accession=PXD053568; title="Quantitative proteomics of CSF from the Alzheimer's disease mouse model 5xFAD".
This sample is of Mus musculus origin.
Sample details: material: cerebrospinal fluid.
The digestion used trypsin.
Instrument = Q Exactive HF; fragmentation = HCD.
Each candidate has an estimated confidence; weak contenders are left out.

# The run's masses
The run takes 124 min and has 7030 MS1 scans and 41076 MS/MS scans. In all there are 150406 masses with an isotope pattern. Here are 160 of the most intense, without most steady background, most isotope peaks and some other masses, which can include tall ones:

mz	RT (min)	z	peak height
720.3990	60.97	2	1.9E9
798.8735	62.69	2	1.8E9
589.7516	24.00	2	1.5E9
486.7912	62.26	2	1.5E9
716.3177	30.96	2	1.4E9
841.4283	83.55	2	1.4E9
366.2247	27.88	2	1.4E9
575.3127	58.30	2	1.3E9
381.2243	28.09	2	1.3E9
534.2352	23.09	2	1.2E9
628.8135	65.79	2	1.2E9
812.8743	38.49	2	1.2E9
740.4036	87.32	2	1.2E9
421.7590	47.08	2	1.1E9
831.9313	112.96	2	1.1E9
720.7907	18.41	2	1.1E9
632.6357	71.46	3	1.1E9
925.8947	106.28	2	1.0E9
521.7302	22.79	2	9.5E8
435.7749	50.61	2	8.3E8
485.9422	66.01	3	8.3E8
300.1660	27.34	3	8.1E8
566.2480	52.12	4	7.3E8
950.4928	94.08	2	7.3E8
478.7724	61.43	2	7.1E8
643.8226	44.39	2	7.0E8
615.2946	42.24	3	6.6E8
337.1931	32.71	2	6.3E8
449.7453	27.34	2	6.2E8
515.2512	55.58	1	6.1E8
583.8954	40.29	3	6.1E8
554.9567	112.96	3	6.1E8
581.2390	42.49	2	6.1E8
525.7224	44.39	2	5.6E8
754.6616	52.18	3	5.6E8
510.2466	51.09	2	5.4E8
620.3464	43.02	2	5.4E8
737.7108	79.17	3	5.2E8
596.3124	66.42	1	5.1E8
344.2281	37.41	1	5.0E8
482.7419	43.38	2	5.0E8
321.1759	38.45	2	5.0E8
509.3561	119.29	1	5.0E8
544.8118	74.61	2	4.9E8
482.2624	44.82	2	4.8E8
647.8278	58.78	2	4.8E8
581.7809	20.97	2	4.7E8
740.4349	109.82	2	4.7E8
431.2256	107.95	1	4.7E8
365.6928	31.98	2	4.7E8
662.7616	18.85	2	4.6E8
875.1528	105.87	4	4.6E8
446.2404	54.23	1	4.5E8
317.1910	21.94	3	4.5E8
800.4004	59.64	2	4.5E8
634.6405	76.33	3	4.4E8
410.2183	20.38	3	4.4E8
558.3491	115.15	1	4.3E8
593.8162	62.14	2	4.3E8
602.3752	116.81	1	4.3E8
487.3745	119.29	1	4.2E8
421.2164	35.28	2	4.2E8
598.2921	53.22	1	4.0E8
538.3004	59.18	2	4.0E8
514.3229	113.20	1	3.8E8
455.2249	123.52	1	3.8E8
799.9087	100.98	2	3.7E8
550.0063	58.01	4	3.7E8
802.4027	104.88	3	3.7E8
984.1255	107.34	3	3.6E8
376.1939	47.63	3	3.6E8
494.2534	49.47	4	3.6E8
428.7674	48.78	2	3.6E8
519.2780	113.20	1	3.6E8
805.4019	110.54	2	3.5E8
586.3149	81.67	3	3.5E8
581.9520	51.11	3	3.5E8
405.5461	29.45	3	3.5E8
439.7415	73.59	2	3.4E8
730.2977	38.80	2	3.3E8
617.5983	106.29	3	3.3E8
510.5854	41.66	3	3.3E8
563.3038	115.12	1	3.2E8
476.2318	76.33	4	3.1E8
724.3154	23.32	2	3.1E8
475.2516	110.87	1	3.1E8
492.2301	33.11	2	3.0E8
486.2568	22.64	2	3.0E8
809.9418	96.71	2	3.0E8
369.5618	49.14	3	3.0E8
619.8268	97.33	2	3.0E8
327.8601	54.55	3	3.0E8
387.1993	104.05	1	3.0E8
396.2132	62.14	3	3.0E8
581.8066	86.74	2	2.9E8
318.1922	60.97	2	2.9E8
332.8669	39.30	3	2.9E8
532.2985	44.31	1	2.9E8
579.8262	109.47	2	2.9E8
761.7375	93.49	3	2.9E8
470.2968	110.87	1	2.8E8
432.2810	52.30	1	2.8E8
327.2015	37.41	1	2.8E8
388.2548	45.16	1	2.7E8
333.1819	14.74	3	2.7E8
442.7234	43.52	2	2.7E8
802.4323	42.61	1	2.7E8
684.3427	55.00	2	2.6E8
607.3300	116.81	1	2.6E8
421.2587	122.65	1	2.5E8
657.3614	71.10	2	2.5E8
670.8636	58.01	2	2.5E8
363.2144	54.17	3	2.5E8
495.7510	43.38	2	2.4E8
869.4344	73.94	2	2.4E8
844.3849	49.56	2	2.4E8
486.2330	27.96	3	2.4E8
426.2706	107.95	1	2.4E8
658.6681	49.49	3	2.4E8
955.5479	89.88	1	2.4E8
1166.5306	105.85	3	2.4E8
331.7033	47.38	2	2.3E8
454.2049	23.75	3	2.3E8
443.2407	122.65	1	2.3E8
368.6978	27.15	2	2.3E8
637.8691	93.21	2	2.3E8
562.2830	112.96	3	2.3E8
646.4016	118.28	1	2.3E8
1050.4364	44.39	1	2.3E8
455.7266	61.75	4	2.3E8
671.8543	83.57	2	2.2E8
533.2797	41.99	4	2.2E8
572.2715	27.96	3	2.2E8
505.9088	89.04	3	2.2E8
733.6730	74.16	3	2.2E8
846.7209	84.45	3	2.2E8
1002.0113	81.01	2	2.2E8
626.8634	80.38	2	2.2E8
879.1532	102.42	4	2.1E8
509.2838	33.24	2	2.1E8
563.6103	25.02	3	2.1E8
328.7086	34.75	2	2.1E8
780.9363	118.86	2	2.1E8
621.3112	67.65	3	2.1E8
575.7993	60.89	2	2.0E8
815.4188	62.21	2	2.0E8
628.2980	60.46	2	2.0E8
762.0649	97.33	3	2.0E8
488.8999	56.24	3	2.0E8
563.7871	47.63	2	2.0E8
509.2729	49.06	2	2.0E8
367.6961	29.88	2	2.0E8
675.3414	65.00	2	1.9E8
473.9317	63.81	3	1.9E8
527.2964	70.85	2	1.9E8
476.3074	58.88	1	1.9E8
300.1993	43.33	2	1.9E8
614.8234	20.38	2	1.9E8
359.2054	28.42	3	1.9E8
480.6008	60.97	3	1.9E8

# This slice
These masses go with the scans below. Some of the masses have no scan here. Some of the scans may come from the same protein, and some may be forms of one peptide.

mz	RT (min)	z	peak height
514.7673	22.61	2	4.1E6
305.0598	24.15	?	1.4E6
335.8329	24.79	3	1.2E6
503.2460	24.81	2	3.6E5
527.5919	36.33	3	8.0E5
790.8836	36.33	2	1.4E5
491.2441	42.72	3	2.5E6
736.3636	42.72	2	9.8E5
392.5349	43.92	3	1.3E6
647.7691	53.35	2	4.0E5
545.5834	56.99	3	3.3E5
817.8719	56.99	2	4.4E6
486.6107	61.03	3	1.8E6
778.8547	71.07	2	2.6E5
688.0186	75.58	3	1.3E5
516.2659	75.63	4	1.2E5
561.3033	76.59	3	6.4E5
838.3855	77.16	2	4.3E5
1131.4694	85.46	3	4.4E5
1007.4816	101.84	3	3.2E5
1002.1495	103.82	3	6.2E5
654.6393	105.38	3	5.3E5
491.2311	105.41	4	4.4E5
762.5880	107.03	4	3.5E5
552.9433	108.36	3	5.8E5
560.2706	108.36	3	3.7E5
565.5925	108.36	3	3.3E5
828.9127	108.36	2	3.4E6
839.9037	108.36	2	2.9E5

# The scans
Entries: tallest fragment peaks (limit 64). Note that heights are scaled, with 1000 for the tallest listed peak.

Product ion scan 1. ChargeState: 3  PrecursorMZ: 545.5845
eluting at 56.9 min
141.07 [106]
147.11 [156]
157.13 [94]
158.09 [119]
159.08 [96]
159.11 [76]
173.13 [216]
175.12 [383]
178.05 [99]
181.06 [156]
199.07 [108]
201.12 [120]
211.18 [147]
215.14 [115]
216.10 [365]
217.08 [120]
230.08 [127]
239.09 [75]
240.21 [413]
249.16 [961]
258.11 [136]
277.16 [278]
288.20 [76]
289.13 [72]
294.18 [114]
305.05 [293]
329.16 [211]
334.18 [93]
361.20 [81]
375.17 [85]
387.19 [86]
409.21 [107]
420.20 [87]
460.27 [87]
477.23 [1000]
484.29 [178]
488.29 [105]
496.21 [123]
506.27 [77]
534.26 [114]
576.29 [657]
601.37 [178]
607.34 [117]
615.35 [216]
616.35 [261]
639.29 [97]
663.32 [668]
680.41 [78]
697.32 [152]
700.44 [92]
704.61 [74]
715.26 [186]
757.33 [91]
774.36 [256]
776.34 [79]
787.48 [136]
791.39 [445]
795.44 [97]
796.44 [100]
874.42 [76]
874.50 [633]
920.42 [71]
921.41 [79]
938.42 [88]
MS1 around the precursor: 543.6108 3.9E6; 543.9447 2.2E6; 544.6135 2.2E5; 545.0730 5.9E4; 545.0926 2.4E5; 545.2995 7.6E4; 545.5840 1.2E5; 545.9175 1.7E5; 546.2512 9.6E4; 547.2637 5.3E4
Peak identities:
175.12: y(1) +R
420.20: y(3) +NM
477.23: y(4) +G
576.29: y(5) +V
663.32: y(6) +S
791.39: y(7) +Q
938.42: y(8) +M[Oxidation]
277.16: b(2) +YL
334.18: b(3) +G
534.26: b(5) +AE
697.32: b(6) +Y
158.09: y(1)-NH3
289.13: y(2)-NH3
774.36: y(7)-NH3
387.19: y(7)-H2O++
874.42: y(8)-CH4SO
249.16: a(2)
506.27: a(5)
216.10: internal QS
258.11: internal GAE
Sequences that fit:
* YLGAEYM[Oxidation]QSVGNMR (99%)
Protein: Serotransferrin (Tf, Q921I1)

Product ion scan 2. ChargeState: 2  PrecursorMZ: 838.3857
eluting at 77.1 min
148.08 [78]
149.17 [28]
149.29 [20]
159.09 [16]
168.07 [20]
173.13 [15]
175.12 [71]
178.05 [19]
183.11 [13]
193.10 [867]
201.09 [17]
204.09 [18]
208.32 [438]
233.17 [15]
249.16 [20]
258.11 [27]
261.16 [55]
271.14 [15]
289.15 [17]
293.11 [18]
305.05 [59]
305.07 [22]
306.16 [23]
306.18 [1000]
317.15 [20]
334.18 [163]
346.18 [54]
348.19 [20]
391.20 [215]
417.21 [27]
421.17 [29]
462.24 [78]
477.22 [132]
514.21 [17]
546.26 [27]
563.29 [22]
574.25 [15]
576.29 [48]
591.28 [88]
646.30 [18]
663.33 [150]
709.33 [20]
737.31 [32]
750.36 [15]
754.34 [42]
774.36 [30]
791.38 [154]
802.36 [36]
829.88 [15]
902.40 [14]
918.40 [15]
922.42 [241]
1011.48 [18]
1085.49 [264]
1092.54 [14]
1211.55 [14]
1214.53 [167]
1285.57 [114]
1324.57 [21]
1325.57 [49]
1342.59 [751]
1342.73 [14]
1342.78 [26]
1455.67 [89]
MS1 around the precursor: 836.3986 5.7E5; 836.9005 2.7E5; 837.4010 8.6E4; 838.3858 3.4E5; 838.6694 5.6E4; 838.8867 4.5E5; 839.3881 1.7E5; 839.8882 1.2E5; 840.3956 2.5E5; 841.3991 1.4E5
Against scan 1, this peptide measures about 41.03 Da heavier. Recurring here: that scan's y(1), y(4), y(5), y(6) and y(7).
Peak identities:
175.12: y(1) +R
477.22: y(4) +GNM
576.29: y(5) +V
663.33: y(6) +S
791.38: y(7) +Q
922.42: y(8) +M
1085.49: y(9) +Y
1214.53: y(10) +E
1285.57: y(11) +A
1342.59: y(12) +G
1455.67: y(13) +L
334.18: b(2) +[Carbamidomethyl]-YL
391.20: b(3) +G
462.24: b(4) +A
591.28: b(5) +E
754.34: b(6) +Y
646.30: y(6)-NH3
774.36: y(7)-NH3
1324.57: y(12)-H2O
1325.57: y(12)-NH3
193.10: a(1)
306.18: a(2)
563.29: a(5)
201.09: internal AE
258.11: internal GAE
271.14: internal VGN
293.11: internal EY
421.17: internal GAEY
Sequences that fit:
* [Carbamidomethyl]-YLGAEYMQSVGNMR (60%)
Protein: Serotransferrin (Tf, Q921I1), if the peptide is right

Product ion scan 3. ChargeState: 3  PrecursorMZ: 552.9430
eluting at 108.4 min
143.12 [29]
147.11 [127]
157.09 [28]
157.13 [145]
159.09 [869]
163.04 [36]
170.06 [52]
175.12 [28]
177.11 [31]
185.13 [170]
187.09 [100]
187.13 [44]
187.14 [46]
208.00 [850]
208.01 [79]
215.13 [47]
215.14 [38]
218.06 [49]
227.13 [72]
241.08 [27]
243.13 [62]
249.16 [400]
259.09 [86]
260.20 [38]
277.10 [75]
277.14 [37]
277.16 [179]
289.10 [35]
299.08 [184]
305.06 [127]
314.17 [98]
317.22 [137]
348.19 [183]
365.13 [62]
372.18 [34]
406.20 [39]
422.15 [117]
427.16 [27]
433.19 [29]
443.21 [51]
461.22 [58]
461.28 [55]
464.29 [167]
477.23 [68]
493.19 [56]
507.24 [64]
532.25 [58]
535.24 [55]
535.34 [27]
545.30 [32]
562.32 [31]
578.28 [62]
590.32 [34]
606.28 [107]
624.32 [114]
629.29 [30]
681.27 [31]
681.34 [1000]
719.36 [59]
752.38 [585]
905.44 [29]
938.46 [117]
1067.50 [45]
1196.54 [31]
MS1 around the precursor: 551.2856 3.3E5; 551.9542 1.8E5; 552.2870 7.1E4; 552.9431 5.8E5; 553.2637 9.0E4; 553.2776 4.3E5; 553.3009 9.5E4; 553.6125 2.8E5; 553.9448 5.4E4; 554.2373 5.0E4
Peak identities:
147.11: y(1) +K
260.20: y(2) +I
317.22: y(3) +G
464.29: y(4) +F
624.32: y(5) +C[Carbamidomethyl]
681.34: y(6) +G
752.38: y(7) +A
938.46: y(8) +W
1067.50: y(9) +E
1196.54: y(10) +E
277.16: b(2) +YI
348.19: b(3) +A
461.28: b(4) +L
590.32: b(5) +E
719.36: b(6) +E
905.44: b(7) +W
461.22: y(8)-NH3++
249.16: a(2)
562.32: a(5)
157.13: internal IA-CO
185.13: internal IA
215.14: internal LE-CO
218.06: internal GC[Carbamidomethyl]
241.08: internal EE-H2O
243.13: internal LE
259.09: internal EE
289.10: internal AGC[Carbamidomethyl]
314.17: internal ALE
365.13: internal GC[Carbamidomethyl]F
372.18: internal LEE
422.15: internal GC[Carbamidomethyl]FG
443.21: internal ALEE
159.09: imm W
Sequences that fit:
* YIALEEWAGC[Carbamidomethyl]FGIK (99%)
Protein: SPARC (Sparc, P07214)

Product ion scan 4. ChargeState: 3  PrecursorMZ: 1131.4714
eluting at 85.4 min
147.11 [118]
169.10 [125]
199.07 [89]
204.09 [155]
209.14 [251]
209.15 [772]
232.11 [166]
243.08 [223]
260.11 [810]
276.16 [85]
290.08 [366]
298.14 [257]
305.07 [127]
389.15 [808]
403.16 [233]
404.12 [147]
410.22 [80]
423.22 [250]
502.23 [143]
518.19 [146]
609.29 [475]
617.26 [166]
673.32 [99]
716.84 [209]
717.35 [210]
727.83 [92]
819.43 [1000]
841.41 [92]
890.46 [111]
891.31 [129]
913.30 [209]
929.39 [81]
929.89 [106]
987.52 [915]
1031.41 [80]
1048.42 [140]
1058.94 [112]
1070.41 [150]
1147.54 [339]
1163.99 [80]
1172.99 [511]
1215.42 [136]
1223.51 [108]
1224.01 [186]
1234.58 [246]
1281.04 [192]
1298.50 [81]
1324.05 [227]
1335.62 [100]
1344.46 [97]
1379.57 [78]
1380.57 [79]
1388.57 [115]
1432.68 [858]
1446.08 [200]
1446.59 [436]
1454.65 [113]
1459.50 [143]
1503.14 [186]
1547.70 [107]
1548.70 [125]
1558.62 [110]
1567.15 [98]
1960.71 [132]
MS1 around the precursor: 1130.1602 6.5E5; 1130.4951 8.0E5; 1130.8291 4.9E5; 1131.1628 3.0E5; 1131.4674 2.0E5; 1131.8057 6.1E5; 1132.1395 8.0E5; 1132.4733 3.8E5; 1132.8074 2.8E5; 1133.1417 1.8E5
Peak identities:
147.11: y(1) +K
276.16: y(2) +E
423.22: y(3) +F
609.29: y(5) +GE
819.43: y(7) +PI
410.22: y(7)++
890.46: y(8) +A
987.52: y(9) +P
1147.54: y(10) +C[Carbamidomethyl]
1234.58: y(11) +S
1335.62: y(12) +T
1432.68: y(13) +P
716.84: y(13)++
929.39: y(16)++ +C[Carbamidomethyl]QD[Cation:Na]
1058.94: y(18)++ +C[Carbamidomethyl]V
1172.99: y(20)++ +PM
1223.51: y(21)++ +T
1324.05: y(23)++ +SN
1388.57: y(24)++ +E
1446.08: y(25)++ +D
1567.15: y(27)++ +EL
260.11: b(2) +VC[Carbamidomethyl]
389.15: b(3) +E
502.23: b(4) +L
617.26: b(5) +D
1048.42: b(9)
1960.71: b(16)
1163.99: y(20)-H2O++
1379.57: y(24)-H2O++
1558.62: y(27)-NH3++
1031.41: b(9)-NH3
232.11: a(2)
169.10: internal PA
290.08: internal C[Carbamidomethyl]E
403.16: internal C[Carbamidomethyl]EL
518.19: internal C[Carbamidomethyl]ELD
673.32: internal PIGEFE
717.35: y(13)++ isotope
929.89: y(16)++ isotope
1224.01: y(21)++ isotope
1446.59: y(25)++ isotope
Sequences that fit:
* VC[Carbamidomethyl]ELDESNTPMC[Carbamidomethyl]VC[Carbamidomethyl]QDPTSC[Carbamidomethyl]PAPIGEFEK + a sodium ion in place of a proton (+21.982 Da) (site open) (90%)
Protein: SPARC (Sparc, P07214)

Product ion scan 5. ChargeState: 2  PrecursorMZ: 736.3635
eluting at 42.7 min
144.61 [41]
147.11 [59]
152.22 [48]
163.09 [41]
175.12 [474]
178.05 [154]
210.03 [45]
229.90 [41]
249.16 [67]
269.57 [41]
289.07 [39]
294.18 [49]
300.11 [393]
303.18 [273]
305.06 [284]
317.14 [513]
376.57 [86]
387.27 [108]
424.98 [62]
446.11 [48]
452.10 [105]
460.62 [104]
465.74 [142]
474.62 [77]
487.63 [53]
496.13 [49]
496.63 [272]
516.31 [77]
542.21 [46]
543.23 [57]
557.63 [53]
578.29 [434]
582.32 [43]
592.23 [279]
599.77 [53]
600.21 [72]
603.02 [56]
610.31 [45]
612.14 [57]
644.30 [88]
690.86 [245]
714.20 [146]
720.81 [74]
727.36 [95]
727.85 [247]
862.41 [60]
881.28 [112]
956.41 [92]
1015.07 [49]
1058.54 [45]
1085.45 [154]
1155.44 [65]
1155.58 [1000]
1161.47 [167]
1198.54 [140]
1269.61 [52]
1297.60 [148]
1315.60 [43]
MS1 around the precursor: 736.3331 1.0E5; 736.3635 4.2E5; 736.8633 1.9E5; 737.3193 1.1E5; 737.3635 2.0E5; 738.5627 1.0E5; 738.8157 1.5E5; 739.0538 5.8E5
Peak identities:
175.12: y(1) +R
387.27: y(3) +LV
516.31: y(4) +E
862.41: y(7) +GC[Carbamidomethyl]E
1058.54: y(9) +PV
1155.58: y(10) +P
578.29: y(10)++
317.14: b(2) +C[Carbamidomethyl]R
610.31: b(5) +PPV
956.41: b(8) +GC[Carbamidomethyl]E
1085.45: b(9) +E
543.23: b(9)++
1198.54: b(10) +L
599.77: b(10)++
1297.60: b(11) +V
300.11: b(2)-NH3
1269.61: a(11)
727.36: precursor-H2O++
727.85: precursor-NH3++
294.18: internal PPV
Sequences that fit:
* C[Carbamidomethyl]RPPVGC[Carbamidomethyl]EELVR (99%)
Protein: Insulin-like growth factor-binding protein 4 (Igfbp4, P47879)

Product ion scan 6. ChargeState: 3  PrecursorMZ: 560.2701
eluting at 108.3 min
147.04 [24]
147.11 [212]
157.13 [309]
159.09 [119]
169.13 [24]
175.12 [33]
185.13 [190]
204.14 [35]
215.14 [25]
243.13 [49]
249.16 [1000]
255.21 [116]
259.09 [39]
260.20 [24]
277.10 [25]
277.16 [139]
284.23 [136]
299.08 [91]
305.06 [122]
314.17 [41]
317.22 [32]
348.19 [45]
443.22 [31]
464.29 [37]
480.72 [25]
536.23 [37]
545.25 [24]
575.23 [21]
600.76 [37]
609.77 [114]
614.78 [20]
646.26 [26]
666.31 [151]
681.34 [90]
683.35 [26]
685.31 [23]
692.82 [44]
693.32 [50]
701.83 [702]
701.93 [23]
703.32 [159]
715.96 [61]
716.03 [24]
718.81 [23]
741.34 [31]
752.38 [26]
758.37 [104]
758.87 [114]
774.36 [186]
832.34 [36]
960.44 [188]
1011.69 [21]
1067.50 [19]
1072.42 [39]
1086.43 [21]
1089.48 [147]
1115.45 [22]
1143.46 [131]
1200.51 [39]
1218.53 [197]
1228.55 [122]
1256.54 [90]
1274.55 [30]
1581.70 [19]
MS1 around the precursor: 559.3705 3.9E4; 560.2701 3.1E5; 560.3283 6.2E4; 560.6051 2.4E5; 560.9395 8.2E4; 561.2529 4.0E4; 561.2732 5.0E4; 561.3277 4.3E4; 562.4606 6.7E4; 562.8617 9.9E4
Against scan 3, this peptide measures about 21.98 Da heavier. The peaks in common include that scan's b(2), b(3), y(1), y(2), y(3), y(4), y(6) and y(7). Moved by the same mass: scan 3's b(6) to 741.34, y(9) to 1089.48, y(10) to 1218.53.
Peak identities:
147.11: y(1) +K
260.20: y(2) +I
317.22: y(3) +G
464.29: y(4) +F
681.34: y(6) +GC[Carbamidomethyl]
752.38: y(7) +A
1089.48: y(9) +E[Cation:Na]W
545.25: y(9)++
1218.53: y(10) +E
609.77: y(10)++
666.31: y(11)++ +L
701.83: y(12)++ +A
758.37: y(13)++ +I
277.16: b(2) +YI
348.19: b(3) +A
741.34: b(6) +LEE[Cation:Na]
536.23: y(9)-H2O++
1200.51: y(10)-H2O
600.76: y(10)-H2O++
692.82: y(12)-H2O++
249.16: a(2)
157.13: internal IA-CO
185.13: internal IA
215.14: internal LE-CO
243.13: internal LE
314.17: internal ALE
159.09: imm W
693.32: y(12)-H2O++ isotope
758.87: y(13)++ isotope
Sequences that fit:
* YIALEEWAGC[Carbamidomethyl]FGIK plus a sodium ion in place of a proton (+21.982 Da), site not determined (90%)
Protein: SPARC (Sparc, P07214)

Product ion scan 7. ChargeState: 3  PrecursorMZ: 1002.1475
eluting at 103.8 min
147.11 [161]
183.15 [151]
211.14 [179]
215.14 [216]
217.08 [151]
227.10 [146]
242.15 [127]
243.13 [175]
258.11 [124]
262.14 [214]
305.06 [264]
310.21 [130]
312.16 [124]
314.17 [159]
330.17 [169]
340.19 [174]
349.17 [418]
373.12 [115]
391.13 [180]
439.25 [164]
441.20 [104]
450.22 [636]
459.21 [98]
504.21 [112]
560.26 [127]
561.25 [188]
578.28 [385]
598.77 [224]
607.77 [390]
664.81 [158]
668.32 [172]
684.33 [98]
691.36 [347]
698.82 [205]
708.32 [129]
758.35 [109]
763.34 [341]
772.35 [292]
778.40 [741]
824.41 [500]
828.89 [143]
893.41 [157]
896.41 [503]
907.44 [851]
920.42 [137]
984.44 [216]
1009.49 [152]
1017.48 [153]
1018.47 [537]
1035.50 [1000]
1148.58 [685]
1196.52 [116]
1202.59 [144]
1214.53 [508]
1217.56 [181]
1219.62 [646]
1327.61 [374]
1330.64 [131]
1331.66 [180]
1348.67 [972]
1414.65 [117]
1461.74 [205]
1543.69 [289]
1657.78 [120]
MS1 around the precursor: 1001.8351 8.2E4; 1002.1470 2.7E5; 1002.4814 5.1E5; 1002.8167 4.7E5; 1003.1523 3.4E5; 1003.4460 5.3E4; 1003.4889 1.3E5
Peak identities:
147.11: y(1) +K
262.14: y(2) +D
349.17: y(3) +S
450.22: y(4) +T
578.28: y(5) +Q
691.36: y(6) +L
778.40: y(7) +S
907.44: y(8) +E
1035.50: y(9) +Q
1148.58: y(10) +I
1219.62: y(11) +A
1348.67: y(12) +E
1461.74: y(13) +I
215.14: b(2) +TL
668.32: b(6)
824.41: b(8) +GV
984.44: b(9) +C[Carbamidomethyl]
1214.53: b(11) +TE
607.77: b(11)++
1327.61: b(12) +L
1414.65: b(13) +S
1543.69: b(14) +E
772.35: b(14)++
828.89: b(15)++ +I
893.41: b(16)++ +E
560.26: y(5)-H2O
561.25: y(5)-NH3
1017.48: y(9)-H2O
1018.47: y(9)-NH3
1202.59: y(11)-NH3
1330.64: y(12)-H2O
1196.52: b(11)-H2O
598.77: b(11)-H2O++
698.82: b(13)-H2O++
763.34: b(14)-H2O++
920.42: b(17)-NH3++
217.08: internal SE
242.15: internal IQ
243.13: internal EL
258.11: internal QE
312.16: internal ELS-H2O
314.17: internal IEA
330.17: internal ELS
373.12: internal C[Carbamidomethyl]TE-H2O
391.13: internal C[Carbamidomethyl]TE
459.21: internal ELSE
504.21: internal C[Carbamidomethyl]TEL
1331.66: y(12)-H2O isotope
Sequences that fit:
* TLMHGQGVC[Carbamidomethyl]TELSEIEAIQESLQTSDK (99%)
Protein: Insulin-like growth factor-binding protein 4 (Igfbp4, P47879)

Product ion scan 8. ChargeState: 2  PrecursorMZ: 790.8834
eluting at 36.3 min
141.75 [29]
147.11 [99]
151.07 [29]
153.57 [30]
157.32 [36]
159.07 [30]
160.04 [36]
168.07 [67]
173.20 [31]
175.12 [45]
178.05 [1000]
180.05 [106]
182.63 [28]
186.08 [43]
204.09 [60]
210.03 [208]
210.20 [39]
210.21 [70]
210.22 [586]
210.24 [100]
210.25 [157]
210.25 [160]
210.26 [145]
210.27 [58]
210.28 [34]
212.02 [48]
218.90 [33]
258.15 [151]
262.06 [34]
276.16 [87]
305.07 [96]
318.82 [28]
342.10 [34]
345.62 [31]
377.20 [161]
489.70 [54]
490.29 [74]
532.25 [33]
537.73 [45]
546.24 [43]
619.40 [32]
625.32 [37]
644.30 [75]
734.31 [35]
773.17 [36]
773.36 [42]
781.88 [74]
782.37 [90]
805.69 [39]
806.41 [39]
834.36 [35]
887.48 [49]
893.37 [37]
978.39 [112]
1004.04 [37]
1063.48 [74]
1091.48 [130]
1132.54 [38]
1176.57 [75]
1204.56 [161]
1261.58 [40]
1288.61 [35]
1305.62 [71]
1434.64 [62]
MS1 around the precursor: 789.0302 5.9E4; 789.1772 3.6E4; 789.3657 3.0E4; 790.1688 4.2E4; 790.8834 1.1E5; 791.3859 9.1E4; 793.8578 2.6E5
Peak identities:
147.11: y(1) +K
276.16: y(2) +E
377.20: y(3) +T
490.29: y(4) +L
978.39: b(8)
489.70: b(8)++
1091.48: b(9) +L
546.24: b(9)++
1204.56: b(10) +L
1305.62: b(11) +T
1434.64: b(12) +E
258.15: y(2)-H2O
537.73: b(9)-NH3++
644.30: b(11)-H2O++
1063.48: a(9)
1176.57: a(10)
781.88: precursor-H2O++
782.37: precursor-NH3++
Sequences that fit:
* YERDEGNNLLTEK (99%)
Protein: SPARC (Sparc, P07214)

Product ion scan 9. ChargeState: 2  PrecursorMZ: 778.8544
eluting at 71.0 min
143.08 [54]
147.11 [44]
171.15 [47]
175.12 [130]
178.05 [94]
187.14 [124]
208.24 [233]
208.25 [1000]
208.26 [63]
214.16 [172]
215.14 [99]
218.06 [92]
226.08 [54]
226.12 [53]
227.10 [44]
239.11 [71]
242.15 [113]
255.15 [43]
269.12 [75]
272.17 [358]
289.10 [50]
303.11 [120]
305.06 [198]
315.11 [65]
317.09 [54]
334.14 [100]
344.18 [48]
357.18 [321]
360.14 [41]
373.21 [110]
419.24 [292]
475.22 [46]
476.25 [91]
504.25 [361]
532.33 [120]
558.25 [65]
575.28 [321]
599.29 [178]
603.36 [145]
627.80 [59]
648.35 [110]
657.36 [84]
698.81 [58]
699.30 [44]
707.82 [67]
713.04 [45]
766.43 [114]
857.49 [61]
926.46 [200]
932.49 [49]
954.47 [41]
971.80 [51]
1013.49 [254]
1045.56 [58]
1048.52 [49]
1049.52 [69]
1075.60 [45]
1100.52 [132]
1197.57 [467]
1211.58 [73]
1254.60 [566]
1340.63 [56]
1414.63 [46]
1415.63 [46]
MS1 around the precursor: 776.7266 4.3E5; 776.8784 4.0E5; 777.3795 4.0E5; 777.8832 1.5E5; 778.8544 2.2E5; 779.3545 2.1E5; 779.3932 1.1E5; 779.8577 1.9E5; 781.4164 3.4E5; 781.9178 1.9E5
Peak identities:
175.12: y(1) +R
272.17: y(2) +P
419.24: y(3) +F
532.33: y(4) +L
603.36: y(5) +A
766.43: y(6) +Y
926.46: y(7) +C[Carbamidomethyl]
1013.49: y(8) +S
1100.52: y(9) +S
1197.57: y(10) +P
599.29: y(10)++
1254.60: y(11) +G
627.80: y(11)++
1414.63: y(12) +C[Carbamidomethyl]
707.82: y(12)++
143.08: b(2) +AA
303.11: b(3) +C[Carbamidomethyl]
360.14: b(4) +G
255.15: y(2)-NH3
698.81: y(12)-H2O++
699.30: y(12)-NH3++
218.06: internal C[Carbamidomethyl]G
289.10: internal AC[Carbamidomethyl]G
315.11: internal C[Carbamidomethyl]GP
1415.63: y(12) isotope
Sequences that fit:
* AAC[Carbamidomethyl]GPSSC[Carbamidomethyl]YALFPR (99%)
Protein: Endosialin (Cd248, Q91V98)

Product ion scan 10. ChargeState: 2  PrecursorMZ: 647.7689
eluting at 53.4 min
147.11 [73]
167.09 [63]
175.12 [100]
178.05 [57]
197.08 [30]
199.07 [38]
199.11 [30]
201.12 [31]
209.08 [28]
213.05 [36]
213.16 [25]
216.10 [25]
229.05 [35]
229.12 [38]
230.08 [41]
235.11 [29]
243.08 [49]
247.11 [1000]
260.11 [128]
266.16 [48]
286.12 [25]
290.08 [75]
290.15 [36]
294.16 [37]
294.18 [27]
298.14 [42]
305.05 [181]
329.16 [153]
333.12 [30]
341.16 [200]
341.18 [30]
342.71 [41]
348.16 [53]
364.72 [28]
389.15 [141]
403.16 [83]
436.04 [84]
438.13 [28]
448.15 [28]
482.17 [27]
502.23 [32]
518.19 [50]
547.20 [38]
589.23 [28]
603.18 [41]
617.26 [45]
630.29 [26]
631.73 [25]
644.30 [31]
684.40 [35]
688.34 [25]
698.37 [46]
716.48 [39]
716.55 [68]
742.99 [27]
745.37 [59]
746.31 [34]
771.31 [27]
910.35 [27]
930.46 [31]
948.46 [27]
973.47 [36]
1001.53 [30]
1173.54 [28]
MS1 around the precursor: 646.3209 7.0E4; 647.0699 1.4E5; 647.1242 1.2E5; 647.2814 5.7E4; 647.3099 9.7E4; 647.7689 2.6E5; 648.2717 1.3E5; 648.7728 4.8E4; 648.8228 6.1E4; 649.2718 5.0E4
Relative to scan 4, the neutral mass is about 2097.87 Da lighter. Shared peaks include that scan's b(2), b(3), b(4) and b(5).
Peak identities:
247.11: y(2) +PM
348.16: y(3) +T
260.11: b(2) +VC[Carbamidomethyl]
389.15: b(3) +E
502.23: b(4) +L
617.26: b(5) +D
746.31: b(6) +E
403.16: internal C[Carbamidomethyl]EL
518.19: internal C[Carbamidomethyl]ELD
Sequences that fit:
* VC[Carbamidomethyl]ELDESNTPM (99%)
Protein: SPARC (Sparc, P07214)

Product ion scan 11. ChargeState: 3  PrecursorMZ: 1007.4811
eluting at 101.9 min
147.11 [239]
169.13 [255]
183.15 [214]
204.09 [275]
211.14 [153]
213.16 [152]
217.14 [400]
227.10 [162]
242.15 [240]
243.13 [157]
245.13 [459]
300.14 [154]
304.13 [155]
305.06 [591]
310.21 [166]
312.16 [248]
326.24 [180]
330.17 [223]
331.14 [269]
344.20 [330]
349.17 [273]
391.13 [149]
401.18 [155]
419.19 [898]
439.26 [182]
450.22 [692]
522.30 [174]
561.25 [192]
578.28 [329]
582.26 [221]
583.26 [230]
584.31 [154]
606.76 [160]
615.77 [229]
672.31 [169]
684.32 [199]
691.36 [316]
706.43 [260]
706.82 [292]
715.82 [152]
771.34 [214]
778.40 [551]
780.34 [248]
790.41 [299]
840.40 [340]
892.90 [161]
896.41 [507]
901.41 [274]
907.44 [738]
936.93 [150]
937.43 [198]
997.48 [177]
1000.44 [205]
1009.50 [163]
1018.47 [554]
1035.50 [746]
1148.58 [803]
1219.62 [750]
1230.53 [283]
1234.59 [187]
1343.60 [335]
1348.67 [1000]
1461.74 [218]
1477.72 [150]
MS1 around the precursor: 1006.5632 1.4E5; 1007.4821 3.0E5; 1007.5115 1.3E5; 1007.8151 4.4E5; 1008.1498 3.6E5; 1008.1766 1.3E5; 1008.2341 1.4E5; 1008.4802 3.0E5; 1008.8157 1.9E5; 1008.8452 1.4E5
Relative to scan 7, the neutral mass is about 16.00 Da heavier. The peaks in common include scan 7's y(6), y(7), y(8), y(9), y(10), y(11), y(12) and y(13). Shifted by that mass, divided by the ion's charge: scan 7's b(6) to 684.32, b(8) to 840.40, b(9) to 1000.44, b(11) to 1230.53, b(11)++ to 615.77.
Peak identities:
147.11: y(1) +K
349.17: y(3) +SD
450.22: y(4) +T
578.28: y(5) +Q
691.36: y(6) +L
778.40: y(7) +S
907.44: y(8) +E
1035.50: y(9) +Q
1148.58: y(10) +I
1219.62: y(11) +A
1348.67: y(12) +E
1461.74: y(13) +I
684.32: b(6)
840.40: b(8) +GV
1000.44: b(9) +C[Carbamidomethyl]
1230.53: b(11) +TE
615.77: b(11)++
1343.60: b(12) +L
672.31: b(12)++
715.82: b(13)++ +S
780.34: b(14)++ +E
901.41: b(16)++ +IE
936.93: b(17)++ +A
561.25: y(5)-NH3
1018.47: y(9)-NH3
606.76: b(11)-H2O++
706.82: b(13)-H2O++
771.34: b(14)-H2O++
892.90: b(16)-NH3++
242.15: internal IQ
243.13: internal EL
312.16: internal ELS-H2O
330.17: internal ELS
391.13: internal C[Carbamidomethyl]TE
937.43: b(17)++ isotope
Sequences that fit:
* TLM[Oxidation]HGQGVC[Carbamidomethyl]TELSEIEAIQESLQTSDK (99%)
Protein: Insulin-like growth factor-binding protein 4 (Igfbp4, P47879)
Probably mixed in: YASIC[Carbamidomethyl]QQNGIVPIVEPEILPDGDHDLK (3+, m/z 1007.51): y(8) 896.41, y(9) 1009.50, b(11) 1234.59, y(13) 1477.72

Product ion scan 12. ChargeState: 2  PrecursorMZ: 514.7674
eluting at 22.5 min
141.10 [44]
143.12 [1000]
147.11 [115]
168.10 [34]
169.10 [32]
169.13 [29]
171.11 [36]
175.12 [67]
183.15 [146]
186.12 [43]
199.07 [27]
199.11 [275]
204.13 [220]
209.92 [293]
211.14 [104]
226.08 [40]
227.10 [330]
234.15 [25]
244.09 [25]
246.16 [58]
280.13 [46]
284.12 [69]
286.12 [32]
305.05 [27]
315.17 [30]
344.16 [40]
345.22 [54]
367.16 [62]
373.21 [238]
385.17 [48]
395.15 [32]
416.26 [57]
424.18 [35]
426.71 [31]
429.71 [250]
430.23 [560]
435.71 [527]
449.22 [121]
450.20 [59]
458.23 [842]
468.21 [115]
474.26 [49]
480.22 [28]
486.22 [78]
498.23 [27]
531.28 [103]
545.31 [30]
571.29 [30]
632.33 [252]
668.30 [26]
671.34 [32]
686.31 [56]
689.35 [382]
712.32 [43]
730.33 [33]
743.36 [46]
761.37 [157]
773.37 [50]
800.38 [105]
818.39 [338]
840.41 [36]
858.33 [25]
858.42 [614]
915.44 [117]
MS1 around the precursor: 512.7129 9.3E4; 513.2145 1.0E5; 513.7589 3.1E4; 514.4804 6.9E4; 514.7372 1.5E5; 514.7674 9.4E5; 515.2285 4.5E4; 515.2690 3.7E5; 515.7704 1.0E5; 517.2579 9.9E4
Peak identities:
204.13: y(1) +K[Carbamidomethyl]
430.23: y(3) +PE
531.28: y(4) +T
632.33: y(5) +T
689.35: y(6) +G
818.39: y(7) +E
915.44: y(8) +P
458.23: y(8)++
211.14: b(2) +LP
186.12: y(1)-H2O
315.17: y(2)-H2O
671.34: y(6)-H2O
800.38: y(7)-H2O
449.22: y(8)-H2O++
183.15: a(2)
284.12: internal PEG
385.17: internal PEGT
486.22: internal PEGTT
Sequences that fit:
* LPEGTTPEK[Carbamidomethyl] (40%)
* LPEGTTPE[Carbamidomethyl]K (30%)
The fragments leave the site open.
Protein: Serotransferrin (Tf, Q921I1), if the peptide is right

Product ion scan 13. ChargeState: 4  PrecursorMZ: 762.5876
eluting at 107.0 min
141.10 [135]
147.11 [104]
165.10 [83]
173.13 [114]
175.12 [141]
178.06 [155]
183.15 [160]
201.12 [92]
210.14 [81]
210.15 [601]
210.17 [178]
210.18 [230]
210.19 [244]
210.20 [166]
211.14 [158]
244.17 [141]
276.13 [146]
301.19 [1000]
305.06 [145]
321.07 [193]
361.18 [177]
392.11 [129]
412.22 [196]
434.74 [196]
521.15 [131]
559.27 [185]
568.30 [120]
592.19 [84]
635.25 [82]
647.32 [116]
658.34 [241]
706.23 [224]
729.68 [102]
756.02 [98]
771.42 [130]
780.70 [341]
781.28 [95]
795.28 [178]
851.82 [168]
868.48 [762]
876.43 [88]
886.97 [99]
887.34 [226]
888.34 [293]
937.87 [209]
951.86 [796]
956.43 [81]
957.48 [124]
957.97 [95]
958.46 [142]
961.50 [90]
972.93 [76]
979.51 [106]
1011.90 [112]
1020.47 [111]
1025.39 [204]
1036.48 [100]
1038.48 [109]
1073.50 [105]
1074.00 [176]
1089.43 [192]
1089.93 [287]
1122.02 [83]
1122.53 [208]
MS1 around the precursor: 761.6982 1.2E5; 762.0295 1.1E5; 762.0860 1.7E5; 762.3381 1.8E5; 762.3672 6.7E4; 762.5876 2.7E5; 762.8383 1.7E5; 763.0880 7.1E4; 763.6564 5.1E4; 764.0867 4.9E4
Peak identities: -
Sequences that fit: no confident match

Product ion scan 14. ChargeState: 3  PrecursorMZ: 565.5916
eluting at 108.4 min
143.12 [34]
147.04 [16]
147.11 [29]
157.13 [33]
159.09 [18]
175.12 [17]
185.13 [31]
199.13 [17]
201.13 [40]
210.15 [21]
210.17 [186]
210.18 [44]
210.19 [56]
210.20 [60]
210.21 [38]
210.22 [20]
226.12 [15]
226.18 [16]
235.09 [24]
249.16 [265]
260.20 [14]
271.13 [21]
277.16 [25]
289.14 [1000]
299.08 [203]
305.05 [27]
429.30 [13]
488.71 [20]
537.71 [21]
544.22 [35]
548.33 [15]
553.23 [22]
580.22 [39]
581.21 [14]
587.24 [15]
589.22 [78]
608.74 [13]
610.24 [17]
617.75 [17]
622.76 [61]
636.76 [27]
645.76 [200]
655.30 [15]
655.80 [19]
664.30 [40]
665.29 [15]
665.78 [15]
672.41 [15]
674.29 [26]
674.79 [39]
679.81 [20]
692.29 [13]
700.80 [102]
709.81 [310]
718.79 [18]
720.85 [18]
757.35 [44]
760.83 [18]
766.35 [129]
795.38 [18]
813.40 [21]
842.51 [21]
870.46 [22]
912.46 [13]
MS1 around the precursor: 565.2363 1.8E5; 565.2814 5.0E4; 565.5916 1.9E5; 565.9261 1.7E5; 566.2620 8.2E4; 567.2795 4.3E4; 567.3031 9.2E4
Relative to scan 3, the neutral mass is about 37.95 Da heavier. Shared peaks include that scan's b(2), y(1) and y(2).
Peak identities:
147.11: y(1) +K
260.20: y(2) +I
553.23: y(9)++
617.75: y(10)++ +E
674.29: y(11)++ +L
709.81: y(12)++ +A
766.35: y(13)++ +I
277.16: b(2) +YI
544.22: y(9)-H2O++
608.74: y(10)-H2O++
665.78: y(11)-NH3++
700.80: y(12)-H2O++
757.35: y(13)-H2O++
249.16: a(2)
159.09: imm W
674.79: y(11)++ isotope
Sequences that fit:
* YIALEEWAGC[Carbamidomethyl]FGIK plus a calcium ion in place of two protons (+37.947 Da), site not determined (90%)
Protein: SPARC (Sparc, P07214)

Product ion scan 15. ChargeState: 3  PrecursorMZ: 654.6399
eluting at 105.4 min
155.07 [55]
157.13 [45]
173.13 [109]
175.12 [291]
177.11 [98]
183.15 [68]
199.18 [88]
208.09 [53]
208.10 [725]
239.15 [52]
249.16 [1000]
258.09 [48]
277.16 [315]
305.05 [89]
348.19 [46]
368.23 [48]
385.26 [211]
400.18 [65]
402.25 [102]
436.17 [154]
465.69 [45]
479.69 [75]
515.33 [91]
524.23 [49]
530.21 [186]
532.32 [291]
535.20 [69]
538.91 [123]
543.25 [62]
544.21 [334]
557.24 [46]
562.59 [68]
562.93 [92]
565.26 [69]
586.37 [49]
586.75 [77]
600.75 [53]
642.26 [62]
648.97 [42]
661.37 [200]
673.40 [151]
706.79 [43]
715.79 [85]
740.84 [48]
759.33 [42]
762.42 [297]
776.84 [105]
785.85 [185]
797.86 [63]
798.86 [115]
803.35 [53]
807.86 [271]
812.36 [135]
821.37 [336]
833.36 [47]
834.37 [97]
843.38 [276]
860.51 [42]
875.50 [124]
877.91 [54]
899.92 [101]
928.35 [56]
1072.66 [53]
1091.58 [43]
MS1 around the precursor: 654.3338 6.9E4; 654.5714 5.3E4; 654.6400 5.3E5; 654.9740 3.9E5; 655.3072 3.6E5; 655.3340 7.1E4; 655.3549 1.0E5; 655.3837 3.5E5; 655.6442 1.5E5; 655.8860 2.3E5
Peak identities:
175.12: y(1) +R
385.26: y(3) +PL
532.32: y(4) +F
661.37: y(5) +E
762.42: y(6) +T
875.50: y(7) +L
1091.58: y(9) +SE
759.33: y(12)++ +C[Carbamidomethyl]LD[Cation:Ca]
807.86: y(13)++ +P
538.91: y(13)+++
843.38: y(14)++ +A
562.59: y(14)+++
899.92: y(15)++ +I
277.16: b(2) +YI
348.19: b(3) +A
368.23: y(3)-NH3
798.86: y(13)-H2O++
834.37: y(14)-H2O++
249.16: a(2)
648.97: precursor-NH3+++
258.09: internal PC[Carbamidomethyl]
562.93: y(14)+++ isotope
Sequences that fit:
* YIAPC[Carbamidomethyl]LDSELTEFPLR plus a calcium ion in place of two protons (+37.947 Da), site not determined (90%)
Protein: SPARC (Sparc, P07214)

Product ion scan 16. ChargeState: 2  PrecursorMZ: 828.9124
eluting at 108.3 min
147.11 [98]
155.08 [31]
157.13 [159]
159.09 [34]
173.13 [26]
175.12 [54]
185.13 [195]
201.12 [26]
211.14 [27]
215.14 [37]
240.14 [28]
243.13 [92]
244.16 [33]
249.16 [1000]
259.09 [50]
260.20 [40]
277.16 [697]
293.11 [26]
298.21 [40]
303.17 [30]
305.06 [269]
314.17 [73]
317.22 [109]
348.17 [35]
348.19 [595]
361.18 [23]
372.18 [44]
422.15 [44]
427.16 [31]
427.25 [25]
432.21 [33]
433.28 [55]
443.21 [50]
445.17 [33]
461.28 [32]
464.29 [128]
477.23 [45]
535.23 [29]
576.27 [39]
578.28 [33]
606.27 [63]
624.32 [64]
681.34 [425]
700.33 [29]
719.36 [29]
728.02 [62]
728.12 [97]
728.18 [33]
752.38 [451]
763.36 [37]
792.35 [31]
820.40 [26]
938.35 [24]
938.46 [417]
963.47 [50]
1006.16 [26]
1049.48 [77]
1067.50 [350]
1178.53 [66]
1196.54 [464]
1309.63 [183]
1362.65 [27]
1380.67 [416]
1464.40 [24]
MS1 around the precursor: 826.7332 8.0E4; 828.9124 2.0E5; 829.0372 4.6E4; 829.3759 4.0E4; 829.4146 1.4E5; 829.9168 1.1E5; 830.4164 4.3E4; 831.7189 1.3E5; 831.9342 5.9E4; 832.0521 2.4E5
The same neutral mass as scan 3, at another charge and at about the same time. Recurring here: scan 3's y(3), y(4), y(5), y(6), y(7), y(8), y(9) and y(10).
Peak identities:
147.11: y(1) +K
260.20: y(2) +I
317.22: y(3) +G
464.29: y(4) +F
624.32: y(5) +C[Carbamidomethyl]
681.34: y(6) +G
752.38: y(7) +A
938.46: y(8) +W
1067.50: y(9) +E
1196.54: y(10) +E
1309.63: y(11) +L
1380.67: y(12) +A
277.16: b(2) +YI
348.19: b(3) +A
461.28: b(4) +L
719.36: b(6) +EE
1049.48: y(9)-H2O
1178.53: y(10)-H2O
1362.65: y(12)-H2O
249.16: a(2)
433.28: a(4)
820.40: precursor-NH3++
157.13: internal IA-CO
185.13: internal IA
215.14: internal LE-CO
243.13: internal LE
259.09: internal EE
298.21: internal IAL
314.17: internal ALE
372.18: internal LEE
422.15: internal GC[Carbamidomethyl]FG
427.16: internal EEW-H2O
427.25: internal IALE
443.21: internal ALEE
445.17: internal EEW
159.09: imm W
Sequences that fit:
* YIALEEWAGC[Carbamidomethyl]FGIK (99%)
Protein: SPARC (Sparc, P07214)

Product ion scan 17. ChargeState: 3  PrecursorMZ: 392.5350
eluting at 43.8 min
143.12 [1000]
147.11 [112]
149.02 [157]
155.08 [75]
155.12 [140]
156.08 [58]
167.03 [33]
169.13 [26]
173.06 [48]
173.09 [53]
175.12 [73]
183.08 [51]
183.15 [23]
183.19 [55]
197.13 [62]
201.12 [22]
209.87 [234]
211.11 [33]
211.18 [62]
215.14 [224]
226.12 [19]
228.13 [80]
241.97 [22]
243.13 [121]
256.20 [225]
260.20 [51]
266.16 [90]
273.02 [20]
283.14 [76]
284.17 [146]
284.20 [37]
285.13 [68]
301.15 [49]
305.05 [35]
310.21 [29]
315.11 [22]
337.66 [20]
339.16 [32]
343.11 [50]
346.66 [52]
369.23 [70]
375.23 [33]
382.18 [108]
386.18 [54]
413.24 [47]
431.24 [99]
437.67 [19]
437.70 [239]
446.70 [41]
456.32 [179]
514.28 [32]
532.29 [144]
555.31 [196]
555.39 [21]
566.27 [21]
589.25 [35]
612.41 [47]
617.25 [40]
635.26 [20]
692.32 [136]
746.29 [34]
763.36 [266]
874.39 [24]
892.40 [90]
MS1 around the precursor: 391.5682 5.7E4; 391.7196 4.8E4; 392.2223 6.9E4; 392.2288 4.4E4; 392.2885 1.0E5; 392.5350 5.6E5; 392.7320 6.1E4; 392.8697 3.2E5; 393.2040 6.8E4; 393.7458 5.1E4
Peak identities:
147.11: y(1) +K
284.17: y(2) +H
431.24: y(3) +F
532.29: y(4) +T
692.32: y(5) +C[Carbamidomethyl]
346.66: y(5)++
763.36: y(6) +A
382.18: y(6)++
892.40: y(7) +E
446.70: y(7)++
284.20: b(2) +[Carbamidomethyl]-LL
413.24: b(3) +E
266.16: y(2)-H2O
514.28: y(4)-H2O
337.66: y(5)-H2O++
874.39: y(7)-H2O
437.70: y(7)-H2O++
143.12: a(1)
256.20: a(2)
215.14: internal LE-CO
243.13: internal LE
285.13: internal FH
386.18: internal TFH
Sequences that fit:
* [Carbamidomethyl]-LLEAC[Carbamidomethyl]TFHK (70%)
Protein: Serotransferrin (Tf, Q921I1), if the peptide is right

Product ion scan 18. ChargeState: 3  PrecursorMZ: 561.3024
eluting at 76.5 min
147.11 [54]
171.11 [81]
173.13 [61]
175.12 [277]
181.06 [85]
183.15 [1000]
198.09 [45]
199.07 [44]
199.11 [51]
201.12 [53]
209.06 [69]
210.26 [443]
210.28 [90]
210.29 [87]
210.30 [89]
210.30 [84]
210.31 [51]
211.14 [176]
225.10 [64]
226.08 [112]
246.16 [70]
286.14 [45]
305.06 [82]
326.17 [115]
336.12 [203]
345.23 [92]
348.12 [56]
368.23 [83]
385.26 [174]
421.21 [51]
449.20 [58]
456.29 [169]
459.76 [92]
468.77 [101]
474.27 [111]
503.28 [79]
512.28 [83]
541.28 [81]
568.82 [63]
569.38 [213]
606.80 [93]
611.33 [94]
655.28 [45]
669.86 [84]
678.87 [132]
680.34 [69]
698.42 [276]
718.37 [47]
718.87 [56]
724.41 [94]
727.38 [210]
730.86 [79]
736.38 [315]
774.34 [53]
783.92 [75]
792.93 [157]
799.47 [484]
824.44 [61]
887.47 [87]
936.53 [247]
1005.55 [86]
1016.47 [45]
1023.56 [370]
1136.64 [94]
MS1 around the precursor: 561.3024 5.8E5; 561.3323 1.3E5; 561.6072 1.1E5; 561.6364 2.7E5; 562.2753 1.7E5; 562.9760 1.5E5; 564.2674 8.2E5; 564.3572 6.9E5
Peak identities:
175.12: y(1) +R
385.26: y(3) +PL
456.29: y(4) +A
569.38: y(5) +L
698.42: y(6) +E
799.47: y(7) +T
936.53: y(8) +H
468.77: y(8)++
1023.56: y(9) +S
512.28: y(9)++
1136.64: y(10) +L
568.82: y(10)++
678.87: y(12)++ +GY
736.38: y(13)++ +D
792.93: y(14)++ +I
211.14: b(2) +PI
326.17: b(3) +D
368.23: y(3)-NH3
459.76: y(8)-H2O++
1005.55: y(9)-H2O
503.28: y(9)-H2O++
669.86: y(12)-H2O++
727.38: y(13)-H2O++
783.92: y(14)-H2O++
183.15: a(2)
173.13: internal LS-CO
201.12: internal LS
225.10: internal SH
286.14: internal IDG
336.12: internal DGY
421.21: internal GYLS
449.20: internal IDGY
Sequences that fit:
* PIDGYLSHTELAPLR (99%)
Protein: SPARC (Sparc, P07214)

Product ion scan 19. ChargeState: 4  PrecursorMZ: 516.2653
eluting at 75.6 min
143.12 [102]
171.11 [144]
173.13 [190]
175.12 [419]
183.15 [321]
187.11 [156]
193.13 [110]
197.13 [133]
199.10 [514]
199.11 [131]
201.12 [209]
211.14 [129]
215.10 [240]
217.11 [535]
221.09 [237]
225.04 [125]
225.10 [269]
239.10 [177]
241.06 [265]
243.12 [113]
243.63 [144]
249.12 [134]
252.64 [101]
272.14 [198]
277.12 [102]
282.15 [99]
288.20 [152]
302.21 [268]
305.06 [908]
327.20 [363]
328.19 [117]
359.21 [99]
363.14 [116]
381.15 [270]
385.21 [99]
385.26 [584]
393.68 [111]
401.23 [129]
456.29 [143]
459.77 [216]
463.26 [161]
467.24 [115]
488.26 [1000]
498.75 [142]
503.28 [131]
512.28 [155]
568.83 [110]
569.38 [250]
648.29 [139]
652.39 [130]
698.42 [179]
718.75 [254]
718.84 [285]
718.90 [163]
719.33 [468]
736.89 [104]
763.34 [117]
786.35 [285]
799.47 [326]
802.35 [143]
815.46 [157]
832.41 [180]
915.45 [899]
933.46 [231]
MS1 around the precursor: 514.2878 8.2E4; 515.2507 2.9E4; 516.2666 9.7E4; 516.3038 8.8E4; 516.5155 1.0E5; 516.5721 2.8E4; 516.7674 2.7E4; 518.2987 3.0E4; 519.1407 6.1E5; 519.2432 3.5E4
Against scan 18, this peptide measures about 380.15 Da heavier. Recurring here: scan 18's y(1), y(3), y(4), y(5), y(6), y(7), y(9)++ and y(10)++.
Peak identities:
175.12: y(1) +R
288.20: y(2) +L
385.26: y(3) +P
193.13: y(3)++
456.29: y(4) +A
569.38: y(5) +L
698.42: y(6) +E
799.47: y(7) +T
512.28: y(9)++ +SH
568.83: y(10)++ +L
381.15: b(3) +DQH
763.34: b(7)
459.77: y(8)-H2O++
503.28: y(9)-H2O++
363.14: b(3)-H2O
Sequences that fit:
* DQHPIDGYLSHTELAPLR (99%)
Protein: SPARC (Sparc, P07214)

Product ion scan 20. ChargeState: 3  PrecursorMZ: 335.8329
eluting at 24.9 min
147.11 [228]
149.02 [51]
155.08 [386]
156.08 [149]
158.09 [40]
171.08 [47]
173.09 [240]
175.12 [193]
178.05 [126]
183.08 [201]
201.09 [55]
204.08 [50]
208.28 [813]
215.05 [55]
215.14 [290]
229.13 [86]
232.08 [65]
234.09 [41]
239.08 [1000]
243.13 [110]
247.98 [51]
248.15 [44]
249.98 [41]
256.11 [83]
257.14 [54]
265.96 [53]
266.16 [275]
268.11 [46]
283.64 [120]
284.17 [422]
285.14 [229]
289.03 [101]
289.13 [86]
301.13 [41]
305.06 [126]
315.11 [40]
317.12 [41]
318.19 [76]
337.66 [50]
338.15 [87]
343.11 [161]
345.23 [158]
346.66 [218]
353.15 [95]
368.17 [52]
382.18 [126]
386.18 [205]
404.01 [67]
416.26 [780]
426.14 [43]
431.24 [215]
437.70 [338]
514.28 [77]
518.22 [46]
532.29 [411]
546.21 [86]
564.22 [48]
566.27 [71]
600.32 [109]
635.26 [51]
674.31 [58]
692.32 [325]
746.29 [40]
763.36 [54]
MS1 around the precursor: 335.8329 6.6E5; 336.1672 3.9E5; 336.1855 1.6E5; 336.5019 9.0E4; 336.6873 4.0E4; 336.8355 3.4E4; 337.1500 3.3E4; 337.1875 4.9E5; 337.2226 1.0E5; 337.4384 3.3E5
Peak identities:
147.11: y(1) +K
284.17: y(2) +H
431.24: y(3) +F
532.29: y(4) +T
692.32: y(5) +C[Carbamidomethyl]
346.66: y(5)++
763.36: y(6) +A
382.18: y(6)++
243.13: b(2) +LE
266.16: y(2)-H2O
514.28: y(4)-H2O
674.31: y(5)-H2O
337.66: y(5)-H2O++
338.15: y(5)-NH3++
437.70: y(7)-H2O++
215.14: a(2)
368.17: internal TFH-H2O
386.18: internal TFH
546.21: internal C[Carbamidomethyl]TFH
Sequences that fit:
* LEAC[Carbamidomethyl]TFHK (99%)
Protein: Serotransferrin (Tf, Q921I1)

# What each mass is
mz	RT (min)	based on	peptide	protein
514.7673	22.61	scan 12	LPEGTTPEK[Carbamidomethyl] (only a guess)	Tf, if the peptide is right
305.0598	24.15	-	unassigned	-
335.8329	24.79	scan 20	LEAC[Carbamidomethyl]TFHK	Tf
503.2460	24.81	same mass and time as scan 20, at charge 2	LEAC[Carbamidomethyl]TFHK	Tf
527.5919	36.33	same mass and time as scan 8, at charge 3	YERDEGNNLLTEK	Sparc
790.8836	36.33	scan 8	YERDEGNNLLTEK	Sparc
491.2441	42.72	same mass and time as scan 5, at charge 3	C[Carbamidomethyl]RPPVGC[Carbamidomethyl]EELVR	Igfbp4
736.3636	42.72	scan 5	C[Carbamidomethyl]RPPVGC[Carbamidomethyl]EELVR	Igfbp4
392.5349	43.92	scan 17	[Carbamidomethyl]-LLEAC[Carbamidomethyl]TFHK (uncertain)	Tf, if the peptide is right
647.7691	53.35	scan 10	VC[Carbamidomethyl]ELDESNTPM	Sparc
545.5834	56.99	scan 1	YLGAEYM[Oxidation]QSVGNMR	Tf
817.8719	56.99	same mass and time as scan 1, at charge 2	YLGAEYM[Oxidation]QSVGNMR	Tf
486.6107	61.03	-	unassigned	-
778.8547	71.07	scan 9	AAC[Carbamidomethyl]GPSSC[Carbamidomethyl]YALFPR	Cd248
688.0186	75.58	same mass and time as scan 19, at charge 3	DQHPIDGYLSHTELAPLR	Sparc
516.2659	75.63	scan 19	DQHPIDGYLSHTELAPLR	Sparc
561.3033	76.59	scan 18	PIDGYLSHTELAPLR	Sparc
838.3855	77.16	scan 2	[Carbamidomethyl]-YLGAEYMQSVGNMR (uncertain)	Tf, if the peptide is right
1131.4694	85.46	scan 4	VC[Carbamidomethyl]ELDESNTPMC[Carbamidomethyl]VC[Carbamidomethyl]QDPTSC[Carbamidomethyl]PAPIGEFEK and a sodium ion in place of a proton (+21.982 Da), position not fixed by the fragments	Sparc
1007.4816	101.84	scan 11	TLM[Oxidation]HGQGVC[Carbamidomethyl]TELSEIEAIQESLQTSDK	Igfbp4
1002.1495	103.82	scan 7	TLMHGQGVC[Carbamidomethyl]TELSEIEAIQESLQTSDK	Igfbp4
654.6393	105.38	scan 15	YIAPC[Carbamidomethyl]LDSELTEFPLR and a calcium ion in place of two protons (+37.947 Da), position not fixed by the fragments	Sparc
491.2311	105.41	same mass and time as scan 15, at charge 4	YIAPC[Carbamidomethyl]LDSELTEFPLR plus a calcium ion in place of two protons (+37.947 Da), site not determined	Sparc
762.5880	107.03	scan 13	unassigned	-
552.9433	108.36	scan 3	YIALEEWAGC[Carbamidomethyl]FGIK	Sparc
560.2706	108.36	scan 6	YIALEEWAGC[Carbamidomethyl]FGIK with a sodium ion in place of a proton (+21.982 Da) (unlocalised)	Sparc
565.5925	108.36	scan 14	YIALEEWAGC[Carbamidomethyl]FGIK, carrying a calcium ion in place of two protons (+37.947 Da) at an undetermined site	Sparc
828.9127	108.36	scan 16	YIALEEWAGC[Carbamidomethyl]FGIK	Sparc
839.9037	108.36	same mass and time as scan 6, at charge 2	YIALEEWAGC[Carbamidomethyl]FGIK and a sodium ion in place of a proton (+21.982 Da), position not fixed by the fragments	Sparc

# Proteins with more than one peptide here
- Scans 1 and 20: 2 peptides of Serotransferrin (Tf, Q921I1). These scans cover residues 668-681 and 689-696 of its 697 residues. Scans 2, 12 and 17 may belong here too.
- Scans 3, 4, 6, 8, 10, 14, 15, 16, 18 and 19: 7 peptides of SPARC (Sparc, P07214). These scans cover residues 81-109, 150-165, 178-190, 238-255 and 279-292 of its 302 residues.
- Scans 5, 7 and 11: 2 peptides of Insulin-like growth factor-binding protein 4 (Igfbp4, P47879). These scans cover residues 38-49 and 92-118 of its 254 residues.